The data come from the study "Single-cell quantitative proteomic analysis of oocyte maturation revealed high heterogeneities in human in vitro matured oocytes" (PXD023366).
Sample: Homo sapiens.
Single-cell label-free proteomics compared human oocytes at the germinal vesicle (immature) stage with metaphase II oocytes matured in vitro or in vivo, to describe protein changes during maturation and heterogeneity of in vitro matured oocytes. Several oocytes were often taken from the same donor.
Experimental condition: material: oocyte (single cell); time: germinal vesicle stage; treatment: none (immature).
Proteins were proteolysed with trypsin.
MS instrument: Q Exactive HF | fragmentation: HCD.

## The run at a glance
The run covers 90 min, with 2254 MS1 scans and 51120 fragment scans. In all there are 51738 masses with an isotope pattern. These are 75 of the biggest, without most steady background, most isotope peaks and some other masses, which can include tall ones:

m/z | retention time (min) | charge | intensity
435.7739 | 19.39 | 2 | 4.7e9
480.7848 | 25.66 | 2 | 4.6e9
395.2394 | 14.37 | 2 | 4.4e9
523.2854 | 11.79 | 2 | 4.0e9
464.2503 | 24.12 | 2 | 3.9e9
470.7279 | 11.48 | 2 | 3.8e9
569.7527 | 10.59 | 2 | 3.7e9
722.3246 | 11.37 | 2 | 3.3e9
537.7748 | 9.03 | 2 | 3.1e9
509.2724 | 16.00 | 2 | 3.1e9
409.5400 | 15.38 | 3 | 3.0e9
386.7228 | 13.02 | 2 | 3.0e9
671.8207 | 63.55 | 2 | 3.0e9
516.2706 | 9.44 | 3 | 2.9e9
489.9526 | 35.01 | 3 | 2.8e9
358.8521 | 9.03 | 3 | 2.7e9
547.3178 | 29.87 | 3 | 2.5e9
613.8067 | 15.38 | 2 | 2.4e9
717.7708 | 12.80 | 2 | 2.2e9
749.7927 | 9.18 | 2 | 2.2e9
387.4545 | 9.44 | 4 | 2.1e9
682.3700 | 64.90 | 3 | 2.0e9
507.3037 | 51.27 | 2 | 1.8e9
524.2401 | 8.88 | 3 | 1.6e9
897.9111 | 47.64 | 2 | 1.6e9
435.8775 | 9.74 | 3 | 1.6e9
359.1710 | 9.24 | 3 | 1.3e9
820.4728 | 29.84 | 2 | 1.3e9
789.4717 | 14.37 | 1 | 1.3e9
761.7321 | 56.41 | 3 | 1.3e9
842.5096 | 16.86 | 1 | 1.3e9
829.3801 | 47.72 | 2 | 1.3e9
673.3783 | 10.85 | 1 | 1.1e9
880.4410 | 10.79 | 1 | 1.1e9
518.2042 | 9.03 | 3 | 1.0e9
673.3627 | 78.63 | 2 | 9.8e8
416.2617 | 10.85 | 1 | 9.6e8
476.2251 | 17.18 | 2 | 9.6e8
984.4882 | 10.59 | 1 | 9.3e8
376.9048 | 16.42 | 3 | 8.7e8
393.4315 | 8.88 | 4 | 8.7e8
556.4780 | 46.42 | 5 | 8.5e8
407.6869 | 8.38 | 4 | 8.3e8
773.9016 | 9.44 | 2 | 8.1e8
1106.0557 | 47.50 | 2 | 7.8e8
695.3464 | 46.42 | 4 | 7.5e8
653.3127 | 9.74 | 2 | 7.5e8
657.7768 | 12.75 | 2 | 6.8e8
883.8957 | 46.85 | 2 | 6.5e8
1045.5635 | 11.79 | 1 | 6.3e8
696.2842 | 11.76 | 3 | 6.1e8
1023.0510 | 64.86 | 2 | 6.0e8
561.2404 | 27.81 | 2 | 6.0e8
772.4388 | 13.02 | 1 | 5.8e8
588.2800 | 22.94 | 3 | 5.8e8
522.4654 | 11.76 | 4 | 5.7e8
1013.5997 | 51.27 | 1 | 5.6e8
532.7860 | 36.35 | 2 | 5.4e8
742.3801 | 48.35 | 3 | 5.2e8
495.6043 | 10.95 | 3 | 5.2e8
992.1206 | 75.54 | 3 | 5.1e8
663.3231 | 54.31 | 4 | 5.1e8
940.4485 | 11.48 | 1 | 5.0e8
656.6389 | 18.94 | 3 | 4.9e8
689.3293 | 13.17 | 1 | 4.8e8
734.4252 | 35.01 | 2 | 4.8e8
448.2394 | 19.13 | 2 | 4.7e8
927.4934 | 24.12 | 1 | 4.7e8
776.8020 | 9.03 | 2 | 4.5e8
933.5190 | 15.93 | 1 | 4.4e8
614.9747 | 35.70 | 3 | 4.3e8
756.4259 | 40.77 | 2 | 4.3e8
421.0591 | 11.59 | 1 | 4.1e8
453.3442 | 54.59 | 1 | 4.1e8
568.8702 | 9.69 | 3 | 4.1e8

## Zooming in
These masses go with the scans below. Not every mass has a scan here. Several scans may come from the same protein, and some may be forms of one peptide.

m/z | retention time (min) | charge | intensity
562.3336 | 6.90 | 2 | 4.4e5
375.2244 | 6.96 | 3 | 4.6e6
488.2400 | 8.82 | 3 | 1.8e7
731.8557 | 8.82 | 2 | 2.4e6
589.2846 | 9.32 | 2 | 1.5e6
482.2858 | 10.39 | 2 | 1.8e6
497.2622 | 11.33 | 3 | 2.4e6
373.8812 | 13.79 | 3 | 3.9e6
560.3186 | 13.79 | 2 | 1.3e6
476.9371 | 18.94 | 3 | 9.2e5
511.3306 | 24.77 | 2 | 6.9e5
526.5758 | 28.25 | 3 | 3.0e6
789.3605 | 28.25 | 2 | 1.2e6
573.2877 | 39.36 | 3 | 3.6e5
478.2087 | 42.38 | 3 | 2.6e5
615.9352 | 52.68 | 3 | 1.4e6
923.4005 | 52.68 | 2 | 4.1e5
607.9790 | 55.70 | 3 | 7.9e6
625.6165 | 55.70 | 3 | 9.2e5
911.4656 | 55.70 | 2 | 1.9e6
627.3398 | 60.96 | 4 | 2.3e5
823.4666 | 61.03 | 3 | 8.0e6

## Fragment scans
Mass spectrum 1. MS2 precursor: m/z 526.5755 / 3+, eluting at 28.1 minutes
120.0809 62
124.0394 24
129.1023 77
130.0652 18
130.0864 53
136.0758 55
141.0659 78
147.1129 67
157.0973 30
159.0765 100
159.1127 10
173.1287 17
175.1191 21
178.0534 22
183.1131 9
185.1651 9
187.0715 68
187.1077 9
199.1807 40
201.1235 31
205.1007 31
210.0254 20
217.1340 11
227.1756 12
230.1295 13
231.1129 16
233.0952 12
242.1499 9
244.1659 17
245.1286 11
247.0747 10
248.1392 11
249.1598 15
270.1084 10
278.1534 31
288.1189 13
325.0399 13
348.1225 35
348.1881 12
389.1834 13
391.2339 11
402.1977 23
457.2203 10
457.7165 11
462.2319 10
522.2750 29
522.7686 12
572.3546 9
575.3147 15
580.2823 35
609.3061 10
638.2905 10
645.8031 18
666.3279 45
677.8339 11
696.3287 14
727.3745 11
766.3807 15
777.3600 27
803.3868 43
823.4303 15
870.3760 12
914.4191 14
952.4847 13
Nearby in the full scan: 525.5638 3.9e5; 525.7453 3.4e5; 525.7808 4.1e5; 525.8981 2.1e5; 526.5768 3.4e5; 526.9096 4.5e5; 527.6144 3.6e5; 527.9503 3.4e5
Labelled peaks:
* 120.08 = immonium F
* 129.10 = y1-H2O
* 130.09 = y1-NH3
* 147.11 = y1
* 159.08 = a2
* 187.07 = b2
* 205.10 = internal-TM-CO
* 217.13 = internal-PF-CO
* 233.10 = internal-TM
* 242.15 = internal-LQ
* 245.13 = internal-PF
* 247.07 = internal-MD
* 270.11 = b3-H2O
* 278.15 = y2
* 288.12 = b3
* 348.12 = internal-TMD
* 389.18 = internal-GSPF
* 402.20 = y7²⁺
* 457.22 = y8-H2O²⁺
* 457.72 = y8-NH3²⁺
* 522.28 = y4
* 522.77 = y9²⁺
* 580.28 = y10²⁺
* 609.31 = y5
* 645.80 = y11²⁺
* 666.33 = y6
* 696.33 = y12²⁺
* 803.39 = y7
* 914.42 = y8-NH3
Top candidate: GETMDLQHGSPFMK
Reliability: 0.99

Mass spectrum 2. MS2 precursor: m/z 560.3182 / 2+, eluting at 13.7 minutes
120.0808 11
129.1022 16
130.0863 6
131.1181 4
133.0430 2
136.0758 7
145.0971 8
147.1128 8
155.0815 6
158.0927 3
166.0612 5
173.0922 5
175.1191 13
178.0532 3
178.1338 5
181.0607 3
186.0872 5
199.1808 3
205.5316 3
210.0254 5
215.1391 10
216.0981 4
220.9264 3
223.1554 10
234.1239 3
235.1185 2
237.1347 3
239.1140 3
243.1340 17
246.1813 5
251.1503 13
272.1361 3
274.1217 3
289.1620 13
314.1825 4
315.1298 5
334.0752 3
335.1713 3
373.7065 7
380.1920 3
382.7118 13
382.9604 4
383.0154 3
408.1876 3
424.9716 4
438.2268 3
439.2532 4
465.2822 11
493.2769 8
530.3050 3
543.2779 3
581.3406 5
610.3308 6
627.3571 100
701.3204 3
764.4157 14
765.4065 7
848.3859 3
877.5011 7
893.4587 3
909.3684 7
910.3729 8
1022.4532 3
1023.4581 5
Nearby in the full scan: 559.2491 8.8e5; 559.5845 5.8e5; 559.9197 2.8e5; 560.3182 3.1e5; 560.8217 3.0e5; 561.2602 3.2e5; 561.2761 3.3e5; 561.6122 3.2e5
Labelled peaks:
* 158.09 = y1-NH3
* 175.12 = y1
* 215.14 = a2
* 223.16 = internal-LH-CO
* 235.12 = internal-HP
* 243.13 = b2
* 251.15 = internal-LH
* 272.14 = y2-NH3
* 289.16 = y2
* 314.18 = y5²⁺
* 380.19 = internal-ELH
* 382.71 = y6²⁺
* 439.25 = y7²⁺
* 465.28 = a4
* 493.28 = b4
* 530.31 = y4
* 610.33 = y5-NH3
* 627.36 = y5
* 764.42 = y6
* 877.50 = y7
Top candidate: LELHPLQNR
Reliability: 0.99

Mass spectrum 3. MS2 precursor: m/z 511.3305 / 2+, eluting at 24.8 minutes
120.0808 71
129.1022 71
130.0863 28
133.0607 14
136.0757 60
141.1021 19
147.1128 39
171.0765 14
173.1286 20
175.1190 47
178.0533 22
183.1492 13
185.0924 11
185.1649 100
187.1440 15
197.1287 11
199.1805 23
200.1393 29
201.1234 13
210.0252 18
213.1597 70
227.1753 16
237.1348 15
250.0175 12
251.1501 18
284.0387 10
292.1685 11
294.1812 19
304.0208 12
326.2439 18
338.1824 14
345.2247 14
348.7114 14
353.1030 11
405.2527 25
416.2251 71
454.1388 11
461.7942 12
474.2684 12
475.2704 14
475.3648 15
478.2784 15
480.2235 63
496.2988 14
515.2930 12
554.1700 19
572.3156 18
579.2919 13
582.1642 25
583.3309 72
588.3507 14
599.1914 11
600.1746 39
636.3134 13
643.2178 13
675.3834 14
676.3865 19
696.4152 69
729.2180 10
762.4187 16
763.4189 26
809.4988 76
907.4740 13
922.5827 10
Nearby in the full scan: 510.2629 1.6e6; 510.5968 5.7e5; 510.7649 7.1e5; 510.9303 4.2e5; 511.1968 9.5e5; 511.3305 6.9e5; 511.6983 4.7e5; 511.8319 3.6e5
Labelled peaks:
* 175.12 = y1
* 185.16 = a2
* 213.16 = b2
* 292.17 = y5²⁺
* 326.24 = b3
* 338.18 = internal-LSH
* 348.71 = y6²⁺
* 405.25 = y7²⁺
* 461.79 = y8²⁺
* 496.30 = y4
* 583.33 = y5
* 696.42 = y6
* 809.50 = y7
* 922.58 = y8
Top candidate: VLLLSHLAR
Reliability: 0.99
Probable co-eluting peptide: NLLHVTDTGVGM[Oxidation]TR (3+), giving b4 478.28, y4 480.22, y5 579.29, y6 636.31

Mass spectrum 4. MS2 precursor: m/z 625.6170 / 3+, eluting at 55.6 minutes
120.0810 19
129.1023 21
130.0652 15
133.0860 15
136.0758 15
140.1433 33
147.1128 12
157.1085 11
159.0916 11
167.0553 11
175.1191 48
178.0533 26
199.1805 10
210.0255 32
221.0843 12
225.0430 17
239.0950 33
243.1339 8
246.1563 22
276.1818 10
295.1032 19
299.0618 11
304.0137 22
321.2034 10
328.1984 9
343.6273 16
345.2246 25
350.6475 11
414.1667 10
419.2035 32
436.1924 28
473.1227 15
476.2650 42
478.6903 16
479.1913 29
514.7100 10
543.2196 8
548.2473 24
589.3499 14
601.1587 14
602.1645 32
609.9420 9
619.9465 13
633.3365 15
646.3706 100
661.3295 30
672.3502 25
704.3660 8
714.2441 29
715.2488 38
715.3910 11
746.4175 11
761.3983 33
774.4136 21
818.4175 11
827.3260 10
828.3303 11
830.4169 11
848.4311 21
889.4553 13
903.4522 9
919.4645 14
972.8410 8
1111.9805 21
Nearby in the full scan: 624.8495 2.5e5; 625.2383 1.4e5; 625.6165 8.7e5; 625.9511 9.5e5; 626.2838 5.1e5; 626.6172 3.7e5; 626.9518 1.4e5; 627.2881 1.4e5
Labelled peaks:
* 120.08 = immonium F
* 157.11 = y1-H2O
* 175.12 = y1
* 246.16 = y2
* 276.18 = a2
* 328.20 = y3-NH3
* 345.22 = y3
* 414.17 = b6²⁺
* 419.20 = b3
* 476.27 = y4
* 478.69 = b7²⁺
* 589.35 = y5
* 601.16 = b4
* 646.37 = y6
* 714.24 = b5
* 761.40 = y7
* 827.33 = b6
* 828.33 = b6 13C
* 830.42 = y8-H2O
* 848.43 = y8
* 919.46 = y9
Top candidate: RFDEILEASDGIMVAR + an iron(III) ion in place of three protons (+52.911 Da) (site open)
Reliability: 0.90

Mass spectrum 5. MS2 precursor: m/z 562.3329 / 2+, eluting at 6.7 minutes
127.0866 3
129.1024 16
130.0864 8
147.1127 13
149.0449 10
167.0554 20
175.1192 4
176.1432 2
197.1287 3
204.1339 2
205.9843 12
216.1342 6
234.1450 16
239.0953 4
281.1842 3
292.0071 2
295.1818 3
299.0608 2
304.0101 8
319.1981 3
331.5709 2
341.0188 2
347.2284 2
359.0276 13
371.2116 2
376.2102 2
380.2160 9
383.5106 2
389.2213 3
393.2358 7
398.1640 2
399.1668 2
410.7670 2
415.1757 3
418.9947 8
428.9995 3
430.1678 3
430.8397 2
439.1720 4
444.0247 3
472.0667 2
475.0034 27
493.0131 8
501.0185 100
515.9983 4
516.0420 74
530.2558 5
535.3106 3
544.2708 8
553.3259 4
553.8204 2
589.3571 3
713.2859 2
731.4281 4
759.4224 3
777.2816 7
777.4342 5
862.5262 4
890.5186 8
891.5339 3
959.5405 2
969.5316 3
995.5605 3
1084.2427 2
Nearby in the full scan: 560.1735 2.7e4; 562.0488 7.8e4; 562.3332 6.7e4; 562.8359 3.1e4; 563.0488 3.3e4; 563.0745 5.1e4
Labelled peaks:
* 129.10 = y1-H2O
* 130.09 = y1-NH3
* 147.11 = y1
* 216.13 = y2-H2O
* 234.15 = y2
* 295.18 = b5²⁺
* 347.23 = y3
* 376.21 = b3-NH3
* 380.22 = b7-H2O²⁺
* 389.22 = b7²⁺
* 393.24 = b3
* 535.31 = y5
* 553.33 = precursor-H2O²⁺
* 553.82 = precursor-NH3²⁺
* 589.36 = b5
* 731.43 = y7
* 759.42 = b7-H2O
* 777.43 = b7
* 862.53 = a8
* 890.52 = b8
* 959.54 = b9-H2O
Top candidate: RVHPVSTLSK
Reliability: 0.99

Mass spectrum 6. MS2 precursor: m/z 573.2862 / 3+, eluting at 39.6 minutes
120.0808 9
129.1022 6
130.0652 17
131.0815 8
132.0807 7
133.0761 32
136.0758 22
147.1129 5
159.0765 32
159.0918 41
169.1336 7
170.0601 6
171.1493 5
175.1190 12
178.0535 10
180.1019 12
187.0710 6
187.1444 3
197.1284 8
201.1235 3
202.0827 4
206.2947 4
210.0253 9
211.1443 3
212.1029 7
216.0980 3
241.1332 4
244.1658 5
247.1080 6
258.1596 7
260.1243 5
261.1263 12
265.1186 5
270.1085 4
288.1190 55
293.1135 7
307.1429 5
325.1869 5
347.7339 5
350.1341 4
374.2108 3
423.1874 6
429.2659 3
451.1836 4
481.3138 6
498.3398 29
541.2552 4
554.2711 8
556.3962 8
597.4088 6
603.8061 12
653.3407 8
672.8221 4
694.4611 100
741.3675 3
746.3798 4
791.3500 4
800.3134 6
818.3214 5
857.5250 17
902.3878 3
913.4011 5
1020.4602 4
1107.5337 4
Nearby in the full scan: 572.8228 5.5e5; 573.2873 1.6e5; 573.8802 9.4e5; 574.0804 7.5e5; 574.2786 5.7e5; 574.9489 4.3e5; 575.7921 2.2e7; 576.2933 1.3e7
Labelled peaks:
* 129.10 = y1-H2O
* 136.08 = immonium Y
* 147.11 = y1
* 197.13 = b2-CH4SO
* 261.13 = b2
* 307.14 = y2
* 374.21 = b3
* 541.26 = y4
* 672.82 = y11²⁺
* 791.35 = y6
* 902.39 = y7-NH3
* 1020.46 = y8
Top candidate: LM[Oxidation]IPNITQYSPHC[Carbamidomethyl]K
Reliability: 0.90

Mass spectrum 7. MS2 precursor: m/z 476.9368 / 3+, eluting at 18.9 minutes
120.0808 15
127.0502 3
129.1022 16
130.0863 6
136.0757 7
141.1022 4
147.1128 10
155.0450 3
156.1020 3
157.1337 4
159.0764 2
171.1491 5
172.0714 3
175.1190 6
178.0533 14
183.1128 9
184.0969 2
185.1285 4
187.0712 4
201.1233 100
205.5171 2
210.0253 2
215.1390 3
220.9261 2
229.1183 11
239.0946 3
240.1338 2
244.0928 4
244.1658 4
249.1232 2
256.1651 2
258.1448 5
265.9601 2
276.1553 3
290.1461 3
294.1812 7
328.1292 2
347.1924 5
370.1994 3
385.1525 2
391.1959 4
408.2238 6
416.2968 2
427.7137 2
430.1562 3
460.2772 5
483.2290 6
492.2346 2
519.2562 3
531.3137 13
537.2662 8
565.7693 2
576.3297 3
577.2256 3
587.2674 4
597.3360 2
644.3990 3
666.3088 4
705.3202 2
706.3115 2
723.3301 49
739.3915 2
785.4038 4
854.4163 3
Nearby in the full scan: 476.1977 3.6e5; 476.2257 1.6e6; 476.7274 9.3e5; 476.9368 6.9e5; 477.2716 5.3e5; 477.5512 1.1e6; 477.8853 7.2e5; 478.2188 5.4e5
Labelled peaks:
* 129.10 = y1-H2O
* 130.09 = y1-NH3
* 147.11 = y1
* 171.15 = a2
* 258.14 = y2-H2O
* 276.16 = y2
* 347.19 = y3
* 460.28 = y4
* 531.31 = y5
* 644.40 = y6
* 785.40 = b7
Top candidate: VVKEEEAIALAEK
Reliability: 0.90
Probable co-eluting peptide: DLGEENFK (2+), giving b2 229.12, y2 294.18, y3 408.22, y4 537.27, y5 666.31, y6 723.33

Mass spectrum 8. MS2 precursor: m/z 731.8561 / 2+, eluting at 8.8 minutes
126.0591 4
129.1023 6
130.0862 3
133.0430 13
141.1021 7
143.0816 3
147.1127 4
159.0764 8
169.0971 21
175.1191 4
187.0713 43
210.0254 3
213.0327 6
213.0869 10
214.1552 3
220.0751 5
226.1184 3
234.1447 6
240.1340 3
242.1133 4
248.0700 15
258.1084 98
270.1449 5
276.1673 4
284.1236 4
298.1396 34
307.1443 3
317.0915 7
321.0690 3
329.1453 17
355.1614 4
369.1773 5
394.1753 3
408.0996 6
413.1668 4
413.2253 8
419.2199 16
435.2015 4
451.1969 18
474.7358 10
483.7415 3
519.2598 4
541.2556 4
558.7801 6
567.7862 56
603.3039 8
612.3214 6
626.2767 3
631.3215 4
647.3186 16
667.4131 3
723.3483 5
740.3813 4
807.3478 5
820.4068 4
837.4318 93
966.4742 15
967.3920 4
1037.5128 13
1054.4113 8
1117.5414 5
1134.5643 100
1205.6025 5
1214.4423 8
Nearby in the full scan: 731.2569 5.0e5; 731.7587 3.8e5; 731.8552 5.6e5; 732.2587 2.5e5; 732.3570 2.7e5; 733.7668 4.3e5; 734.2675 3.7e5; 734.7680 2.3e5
Labelled peaks:
* 141.10 = internal-AP-CO
* 143.08 = internal-AA
* 159.08 = a2
* 169.10 = internal-AP
* 175.12 = y1
* 187.07 = b2
* 226.12 = internal-PQ
* 240.13 = internal-AAP
* 258.11 = b3
* 276.17 = y2
* 298.14 = internal-PAE
* 329.15 = b4
* 355.16 = internal-EPQ
* 369.18 = internal-APAE
* 413.23 = y3
* 419.22 = y7²⁺
* 474.74 = y8-H2O²⁺
* 483.74 = y8²⁺
* 519.26 = y9²⁺
* 558.78 = y10-H2O²⁺
* 567.79 = y10²⁺
* 603.30 = y11²⁺
* 612.32 = y5
* 626.28 = b7
* 723.35 = precursor-NH3²⁺
* 740.38 = y6
* 820.41 = y7-NH3
* 837.43 = y7
* 966.47 = y8
* 1037.51 = y9
* 1117.54 = y10-NH3
* 1134.56 = y10
* 1205.60 = y11
Top candidate: DAAAPAEPQAQHTR
Reliability: 0.99
Probable co-eluting peptide: SC[Carbamidomethyl]C[Carbamidomethyl]SC[Carbamidomethyl]C[Carbamidomethyl]PVGC[Carbamidomethyl]SK (2+), giving y1 147.11, y2 234.14, b2 248.07, y3 394.18, b3 408.10, y4 451.20, y6 647.32, y7 807.35, y9 1054.41, y10 1214.44

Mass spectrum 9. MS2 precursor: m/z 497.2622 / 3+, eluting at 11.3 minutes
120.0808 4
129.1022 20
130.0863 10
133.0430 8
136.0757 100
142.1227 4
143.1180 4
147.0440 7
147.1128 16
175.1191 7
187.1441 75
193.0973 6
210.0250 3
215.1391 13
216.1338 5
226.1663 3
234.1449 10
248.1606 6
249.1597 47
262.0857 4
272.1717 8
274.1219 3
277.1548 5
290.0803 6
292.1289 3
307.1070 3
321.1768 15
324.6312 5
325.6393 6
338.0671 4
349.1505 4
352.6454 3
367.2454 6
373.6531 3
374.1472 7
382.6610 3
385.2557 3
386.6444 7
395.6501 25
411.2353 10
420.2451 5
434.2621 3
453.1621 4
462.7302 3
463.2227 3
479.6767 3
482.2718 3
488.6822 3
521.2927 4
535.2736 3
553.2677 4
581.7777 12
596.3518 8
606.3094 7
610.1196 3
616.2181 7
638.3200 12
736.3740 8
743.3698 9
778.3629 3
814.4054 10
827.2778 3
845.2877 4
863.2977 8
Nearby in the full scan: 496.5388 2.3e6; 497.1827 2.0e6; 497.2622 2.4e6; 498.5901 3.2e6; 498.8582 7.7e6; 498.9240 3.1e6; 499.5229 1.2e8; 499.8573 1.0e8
Labelled peaks:
* 129.10 = y1-H2O
* 130.09 = y1-NH3
* 136.08 = immonium Y
* 147.11 = y1
* 187.14 = a2
* 215.14 = b2
* 248.16 = y2
* 292.13 = internal-YQ
* 349.15 = internal-GYQ
* 420.25 = y4
* 462.73 = y9-H2O²⁺
* 463.22 = y9-NH3²⁺
* 535.27 = y5
* 553.27 = y10²⁺
* 581.78 = y11²⁺
* 606.31 = y6
* 638.32 = y12²⁺
* 743.37 = y7
* 814.41 = y8
Top candidate: TIIGYQAHADTATK
Reliability: 0.99

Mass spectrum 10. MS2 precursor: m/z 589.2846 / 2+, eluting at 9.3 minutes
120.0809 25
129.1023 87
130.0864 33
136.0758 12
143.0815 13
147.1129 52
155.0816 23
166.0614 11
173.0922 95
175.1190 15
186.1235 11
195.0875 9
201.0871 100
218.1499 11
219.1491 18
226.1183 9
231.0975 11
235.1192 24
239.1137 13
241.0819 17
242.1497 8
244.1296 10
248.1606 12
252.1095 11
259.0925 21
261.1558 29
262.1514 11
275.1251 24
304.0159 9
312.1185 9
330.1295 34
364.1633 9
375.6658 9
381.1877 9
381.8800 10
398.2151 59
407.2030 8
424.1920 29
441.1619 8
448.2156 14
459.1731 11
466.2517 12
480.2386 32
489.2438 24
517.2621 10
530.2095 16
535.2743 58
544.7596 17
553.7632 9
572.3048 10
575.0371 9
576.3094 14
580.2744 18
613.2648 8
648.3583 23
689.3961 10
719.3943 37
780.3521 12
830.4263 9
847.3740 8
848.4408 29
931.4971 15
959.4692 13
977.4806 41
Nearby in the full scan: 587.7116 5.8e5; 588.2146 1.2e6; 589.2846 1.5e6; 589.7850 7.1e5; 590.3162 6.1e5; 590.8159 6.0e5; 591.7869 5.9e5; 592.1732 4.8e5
Labelled peaks:
* 129.10 = y1-H2O
* 130.09 = y1-NH3
* 147.11 = y1
* 173.09 = a2
* 201.09 = b2
* 231.10 = internal-EE-CO
* 241.08 = internal-EE-H2O
* 244.13 = y2-NH3
* 252.11 = internal-HN
* 259.09 = internal-EE
* 261.16 = y2
* 275.13 = internal-HH
* 312.12 = b3-H2O
* 330.13 = b3
* 381.19 = y3-NH3
* 398.22 = y3
* 441.16 = b4-H2O
* 459.17 = b4
* 480.24 = y8-H2O²⁺
* 489.24 = y8²⁺
* 517.26 = y4-H2O
* 530.21 = b5
* 535.27 = y4
* 544.76 = y9-H2O²⁺
* 553.76 = y9²⁺
* 580.27 = precursor-H2O²⁺
* 648.36 = y5
* 719.39 = y6
* 780.35 = b7
* 830.43 = y7-H2O
* 848.44 = y7
* 959.47 = y8-H2O
* 977.48 = y8
Top candidate: AEEEAIHHNK
Reliability: 0.99

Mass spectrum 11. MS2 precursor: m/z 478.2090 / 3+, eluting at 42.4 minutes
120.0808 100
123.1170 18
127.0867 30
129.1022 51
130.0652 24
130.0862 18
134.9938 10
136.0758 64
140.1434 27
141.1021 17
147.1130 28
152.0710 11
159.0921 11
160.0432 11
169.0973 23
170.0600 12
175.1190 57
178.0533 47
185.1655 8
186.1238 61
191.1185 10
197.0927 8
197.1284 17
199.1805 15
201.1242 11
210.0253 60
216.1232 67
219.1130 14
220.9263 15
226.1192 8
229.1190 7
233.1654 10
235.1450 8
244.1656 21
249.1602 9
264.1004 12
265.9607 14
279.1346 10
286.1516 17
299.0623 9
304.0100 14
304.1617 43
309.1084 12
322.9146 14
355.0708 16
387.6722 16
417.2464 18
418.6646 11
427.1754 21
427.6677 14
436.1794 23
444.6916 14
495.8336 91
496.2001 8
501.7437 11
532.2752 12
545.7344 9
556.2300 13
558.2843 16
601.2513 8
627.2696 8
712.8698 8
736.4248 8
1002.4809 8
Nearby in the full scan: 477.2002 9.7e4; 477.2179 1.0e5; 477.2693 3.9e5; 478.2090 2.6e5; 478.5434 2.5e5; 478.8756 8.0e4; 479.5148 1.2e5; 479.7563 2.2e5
Labelled peaks:
* 120.08 = immonium F
* 175.12 = y1
* 186.12 = a2
* 197.09 = b2-NH3
* 286.15 = y2-H2O
* 304.16 = y2
* 387.67 = y6²⁺
* 417.25 = y3
* 436.18 = y7-NH3²⁺
* 444.69 = y7²⁺
* 545.73 = y9²⁺
* 556.23 = y4
* 601.25 = y10-H2O²⁺
* 627.27 = y5
Top candidate: NVEAMNFADIER + an aluminium ion in place of three protons (+23.958 Da) (site open)
Reliability: 0.90

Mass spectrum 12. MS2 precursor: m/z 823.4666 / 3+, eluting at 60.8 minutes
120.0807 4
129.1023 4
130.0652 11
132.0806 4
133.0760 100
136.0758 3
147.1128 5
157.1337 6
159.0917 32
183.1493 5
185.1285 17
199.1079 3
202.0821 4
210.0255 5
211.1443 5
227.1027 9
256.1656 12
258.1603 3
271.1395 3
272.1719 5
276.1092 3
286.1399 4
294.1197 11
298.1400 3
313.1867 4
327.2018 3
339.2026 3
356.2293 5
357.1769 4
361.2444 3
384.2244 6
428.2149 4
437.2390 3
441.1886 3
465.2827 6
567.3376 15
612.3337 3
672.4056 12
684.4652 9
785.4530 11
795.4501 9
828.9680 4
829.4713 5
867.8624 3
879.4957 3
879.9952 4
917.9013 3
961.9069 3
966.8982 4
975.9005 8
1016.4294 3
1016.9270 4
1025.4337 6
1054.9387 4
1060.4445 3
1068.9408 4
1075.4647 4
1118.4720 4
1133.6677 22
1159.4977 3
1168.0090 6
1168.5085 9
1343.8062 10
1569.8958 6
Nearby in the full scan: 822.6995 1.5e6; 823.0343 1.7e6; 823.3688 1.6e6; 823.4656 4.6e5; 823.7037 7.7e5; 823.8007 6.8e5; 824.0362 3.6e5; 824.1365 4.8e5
Labelled peaks:
* 129.10 = y1-H2O
* 147.11 = y1
* 157.13 = a2
* 185.13 = b2
* 256.17 = b3
* 271.14 = internal-AAAG
* 286.14 = internal-GLD
* 313.19 = internal-AAGL
* 327.20 = b4
* 356.23 = a5
* 357.18 = internal-AGLD
* 361.24 = y3
* 384.22 = b5
* 437.24 = internal-PEPL
* 567.34 = y10²⁺
* 612.33 = b7
* 672.41 = y12²⁺
* 684.47 = y6
* 785.45 = y14²⁺
* 828.97 = y15²⁺
* 829.47 = y15²⁺ 13C
* 879.50 = y16²⁺
* 880.00 = y16²⁺ 13C
* 1133.67 = y10
* 1343.81 = y12
* 1569.90 = y14
Top candidate: IAAAGLDVTSPEPLPTNHPLLTLK
Reliability: 0.99

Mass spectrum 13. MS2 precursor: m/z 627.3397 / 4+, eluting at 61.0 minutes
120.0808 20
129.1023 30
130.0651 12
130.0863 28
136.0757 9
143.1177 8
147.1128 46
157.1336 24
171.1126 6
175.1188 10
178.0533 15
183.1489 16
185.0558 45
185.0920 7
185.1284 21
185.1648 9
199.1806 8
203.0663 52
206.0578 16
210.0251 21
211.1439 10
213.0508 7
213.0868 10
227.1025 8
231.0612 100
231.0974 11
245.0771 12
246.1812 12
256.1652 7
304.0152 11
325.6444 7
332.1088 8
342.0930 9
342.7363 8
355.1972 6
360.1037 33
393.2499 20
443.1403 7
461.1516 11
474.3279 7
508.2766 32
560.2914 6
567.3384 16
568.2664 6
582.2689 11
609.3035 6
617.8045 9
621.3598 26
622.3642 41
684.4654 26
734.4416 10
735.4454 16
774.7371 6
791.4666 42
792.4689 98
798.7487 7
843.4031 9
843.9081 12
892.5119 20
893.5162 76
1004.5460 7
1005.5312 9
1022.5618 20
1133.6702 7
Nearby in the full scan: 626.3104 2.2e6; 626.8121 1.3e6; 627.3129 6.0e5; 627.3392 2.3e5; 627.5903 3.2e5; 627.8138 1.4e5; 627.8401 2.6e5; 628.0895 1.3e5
Labelled peaks:
* 129.10 = y1-H2O
* 130.09 = y1-NH3
* 147.11 = y1
* 157.13 = a2
* 185.13 = b2
* 256.17 = b3
* 342.74 = y6²⁺
* 474.33 = y4
* 567.34 = y10²⁺
* 684.47 = y6
* 774.74 = y22³⁺
* 1133.67 = y10
Top candidate: IAAAGLDVTSPEPLPTNHPLLTLK, carrying a potassium ion in place of a proton (+37.956 Da) at an undetermined site
Reliability: 0.40

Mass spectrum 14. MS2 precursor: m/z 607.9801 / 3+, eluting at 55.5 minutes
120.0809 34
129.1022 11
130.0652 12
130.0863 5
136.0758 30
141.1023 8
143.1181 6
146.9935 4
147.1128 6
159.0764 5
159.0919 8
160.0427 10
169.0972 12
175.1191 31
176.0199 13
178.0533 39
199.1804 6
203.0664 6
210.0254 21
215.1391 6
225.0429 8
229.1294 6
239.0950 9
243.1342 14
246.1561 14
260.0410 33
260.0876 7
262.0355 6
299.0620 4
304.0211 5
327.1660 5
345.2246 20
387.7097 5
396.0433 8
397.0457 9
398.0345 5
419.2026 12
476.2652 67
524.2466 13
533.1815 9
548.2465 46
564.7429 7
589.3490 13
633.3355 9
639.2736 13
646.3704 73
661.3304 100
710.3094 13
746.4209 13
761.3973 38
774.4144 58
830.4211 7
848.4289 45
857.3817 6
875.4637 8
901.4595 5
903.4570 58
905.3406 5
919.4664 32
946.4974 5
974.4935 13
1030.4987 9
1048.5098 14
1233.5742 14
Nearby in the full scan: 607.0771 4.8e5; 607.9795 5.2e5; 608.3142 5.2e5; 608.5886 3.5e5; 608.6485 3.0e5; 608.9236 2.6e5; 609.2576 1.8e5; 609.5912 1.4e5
Compared with scan 4, this peptide measures about 52.91 Da lighter. Recurring here: that scan's y2, y3, y4, y5, y6, y7, y8 and y9. Moved by the same mass, divided by the ion's charge: that scan's b4 to 548.25, b5 to 661.33, b6 to 774.41, b6²⁺ to 387.71.
Labelled peaks:
* 120.08 = immonium F
* 159.08 = internal-AS
* 175.12 = y1
* 203.07 = internal-SD
* 215.14 = internal-EI-CO
* 229.13 = y2-NH3
* 243.13 = internal-EI
* 246.16 = y2
* 260.09 = internal-SDG
* 345.22 = y3
* 387.71 = b6²⁺
* 419.20 = b3
* 476.27 = y4
* 548.25 = b4
* 589.35 = y5
* 633.34 = a5
* 646.37 = y6
* 661.33 = b5
* 746.42 = a6
* 761.40 = y7
* 774.41 = b6
* 830.42 = y8-H2O
* 848.43 = y8
* 875.46 = a7
* 901.46 = y9-H2O
* 903.46 = b7
* 919.47 = y9
* 946.50 = a8
* 974.49 = b8
* 1030.50 = y10-H2O
* 1048.51 = y10
* 1233.57 = b11
Top candidate: RFDEILEASDGIMVAR
Reliability: 0.99

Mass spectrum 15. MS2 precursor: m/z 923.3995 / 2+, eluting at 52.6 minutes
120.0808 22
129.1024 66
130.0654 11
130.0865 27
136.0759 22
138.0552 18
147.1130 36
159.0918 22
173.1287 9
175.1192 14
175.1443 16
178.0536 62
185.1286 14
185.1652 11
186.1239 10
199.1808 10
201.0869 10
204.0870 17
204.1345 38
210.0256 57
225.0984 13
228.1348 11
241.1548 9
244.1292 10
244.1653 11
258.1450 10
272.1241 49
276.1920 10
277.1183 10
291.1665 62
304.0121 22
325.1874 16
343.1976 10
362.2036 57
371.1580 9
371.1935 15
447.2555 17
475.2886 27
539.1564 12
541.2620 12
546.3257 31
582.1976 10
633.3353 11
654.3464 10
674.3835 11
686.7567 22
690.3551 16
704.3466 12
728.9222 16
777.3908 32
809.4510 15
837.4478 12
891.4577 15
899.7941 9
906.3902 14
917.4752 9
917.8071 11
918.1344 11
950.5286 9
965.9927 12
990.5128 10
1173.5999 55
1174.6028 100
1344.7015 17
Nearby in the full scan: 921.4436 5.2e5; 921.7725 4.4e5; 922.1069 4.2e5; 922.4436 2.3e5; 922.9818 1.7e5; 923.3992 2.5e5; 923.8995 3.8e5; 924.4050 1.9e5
Labelled peaks:
* 129.10 = y1-H2O
* 130.09 = y1-NH3
* 136.08 = immonium Y
* 147.11 = y1
* 186.12 = y2-H2O
* 204.13 = y2
* 244.13 = a3
* 272.12 = b3
* 291.17 = y3
* 343.20 = a4
* 362.20 = y4
* 371.19 = b4
* 475.29 = y5
* 546.33 = y6
* 674.38 = y7
* 837.45 = y8
* 950.53 = y9
Top candidate: GDVVNQDDLYQALASGK, carrying an iron(III) ion in place of three protons (+52.911 Da) at an undetermined site
Reliability: 0.90

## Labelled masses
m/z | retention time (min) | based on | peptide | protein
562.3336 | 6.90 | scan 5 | RVHPVSTLSK | LDHAL6A
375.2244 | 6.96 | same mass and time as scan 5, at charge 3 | RVHPVSTLSK | LDHAL6A
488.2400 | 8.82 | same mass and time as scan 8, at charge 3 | DAAAPAEPQAQHTR | WFS1
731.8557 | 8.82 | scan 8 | DAAAPAEPQAQHTR | WFS1
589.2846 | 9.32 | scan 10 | AEEEAIHHNK | LDHAL6A
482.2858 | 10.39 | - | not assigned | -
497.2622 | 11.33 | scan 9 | TIIGYQAHADTATK | EIF4E1B
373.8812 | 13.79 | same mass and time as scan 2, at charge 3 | LELHPLQNR | EIF4E1B
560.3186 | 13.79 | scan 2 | LELHPLQNR | EIF4E1B
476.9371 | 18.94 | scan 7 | VVKEEEAIALAEK | RAB27A
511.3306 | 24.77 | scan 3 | VLLLSHLAR | SEC63
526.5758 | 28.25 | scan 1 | GETMDLQHGSPFMK | LDHAL6A
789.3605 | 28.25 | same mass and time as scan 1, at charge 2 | GETMDLQHGSPFMK | LDHAL6A
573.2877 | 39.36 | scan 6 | LM[Oxidation]IPNITQYSPHC[Carbamidomethyl]K | LDHAL6A
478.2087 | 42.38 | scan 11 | NVEAMNFADIER with an aluminium ion in place of three protons (+23.958 Da); the site is not settled | DLST
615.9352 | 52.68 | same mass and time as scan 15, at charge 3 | GDVVNQDDLYQALASGK and an iron(III) ion in place of three protons (+52.911 Da), position not fixed by the fragments | GRHPR
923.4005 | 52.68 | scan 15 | GDVVNQDDLYQALASGK + an iron(III) ion in place of three protons (+52.911 Da) (site open) | GRHPR
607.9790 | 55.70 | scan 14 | RFDEILEASDGIMVAR | PKM
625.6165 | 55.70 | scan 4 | RFDEILEASDGIMVAR with an iron(III) ion in place of three protons (+52.911 Da) (unlocalised) | PKM
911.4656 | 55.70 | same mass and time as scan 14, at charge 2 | RFDEILEASDGIMVAR | PKM
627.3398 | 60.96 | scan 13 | IAAAGLDVTSPEPLPTNHPLLTLK with a potassium ion in place of a proton (+37.956 Da) (unlocalised) (only a guess) | GRHPR, if the peptide is right
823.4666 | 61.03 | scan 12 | IAAAGLDVTSPEPLPTNHPLLTLK | GRHPR

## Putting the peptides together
- Scans 1, 5, 6 and 10: 4 peptides of L-lactate dehydrogenase A-like 6A (LDHAL6A, Q6ZMR3). These scans cover residues 13-22, 60-73, 119-132 and 269-278 of its 332 residues.
- Scans 2 and 9: 2 peptides of Eukaryotic translation initiation factor 4E type 1B (EIF4E1B, A6NMX2). These scans cover residues 59-67 and 218-231 of its 242 residues.
- Scans 12 and 15: 2 peptides of Glyoxylate reductase/hydroxypyruvate reductase (GRHPR, Q9UBQ7). These scans cover residues 246-286 of its 328 residues. Scan 13 may belong here too.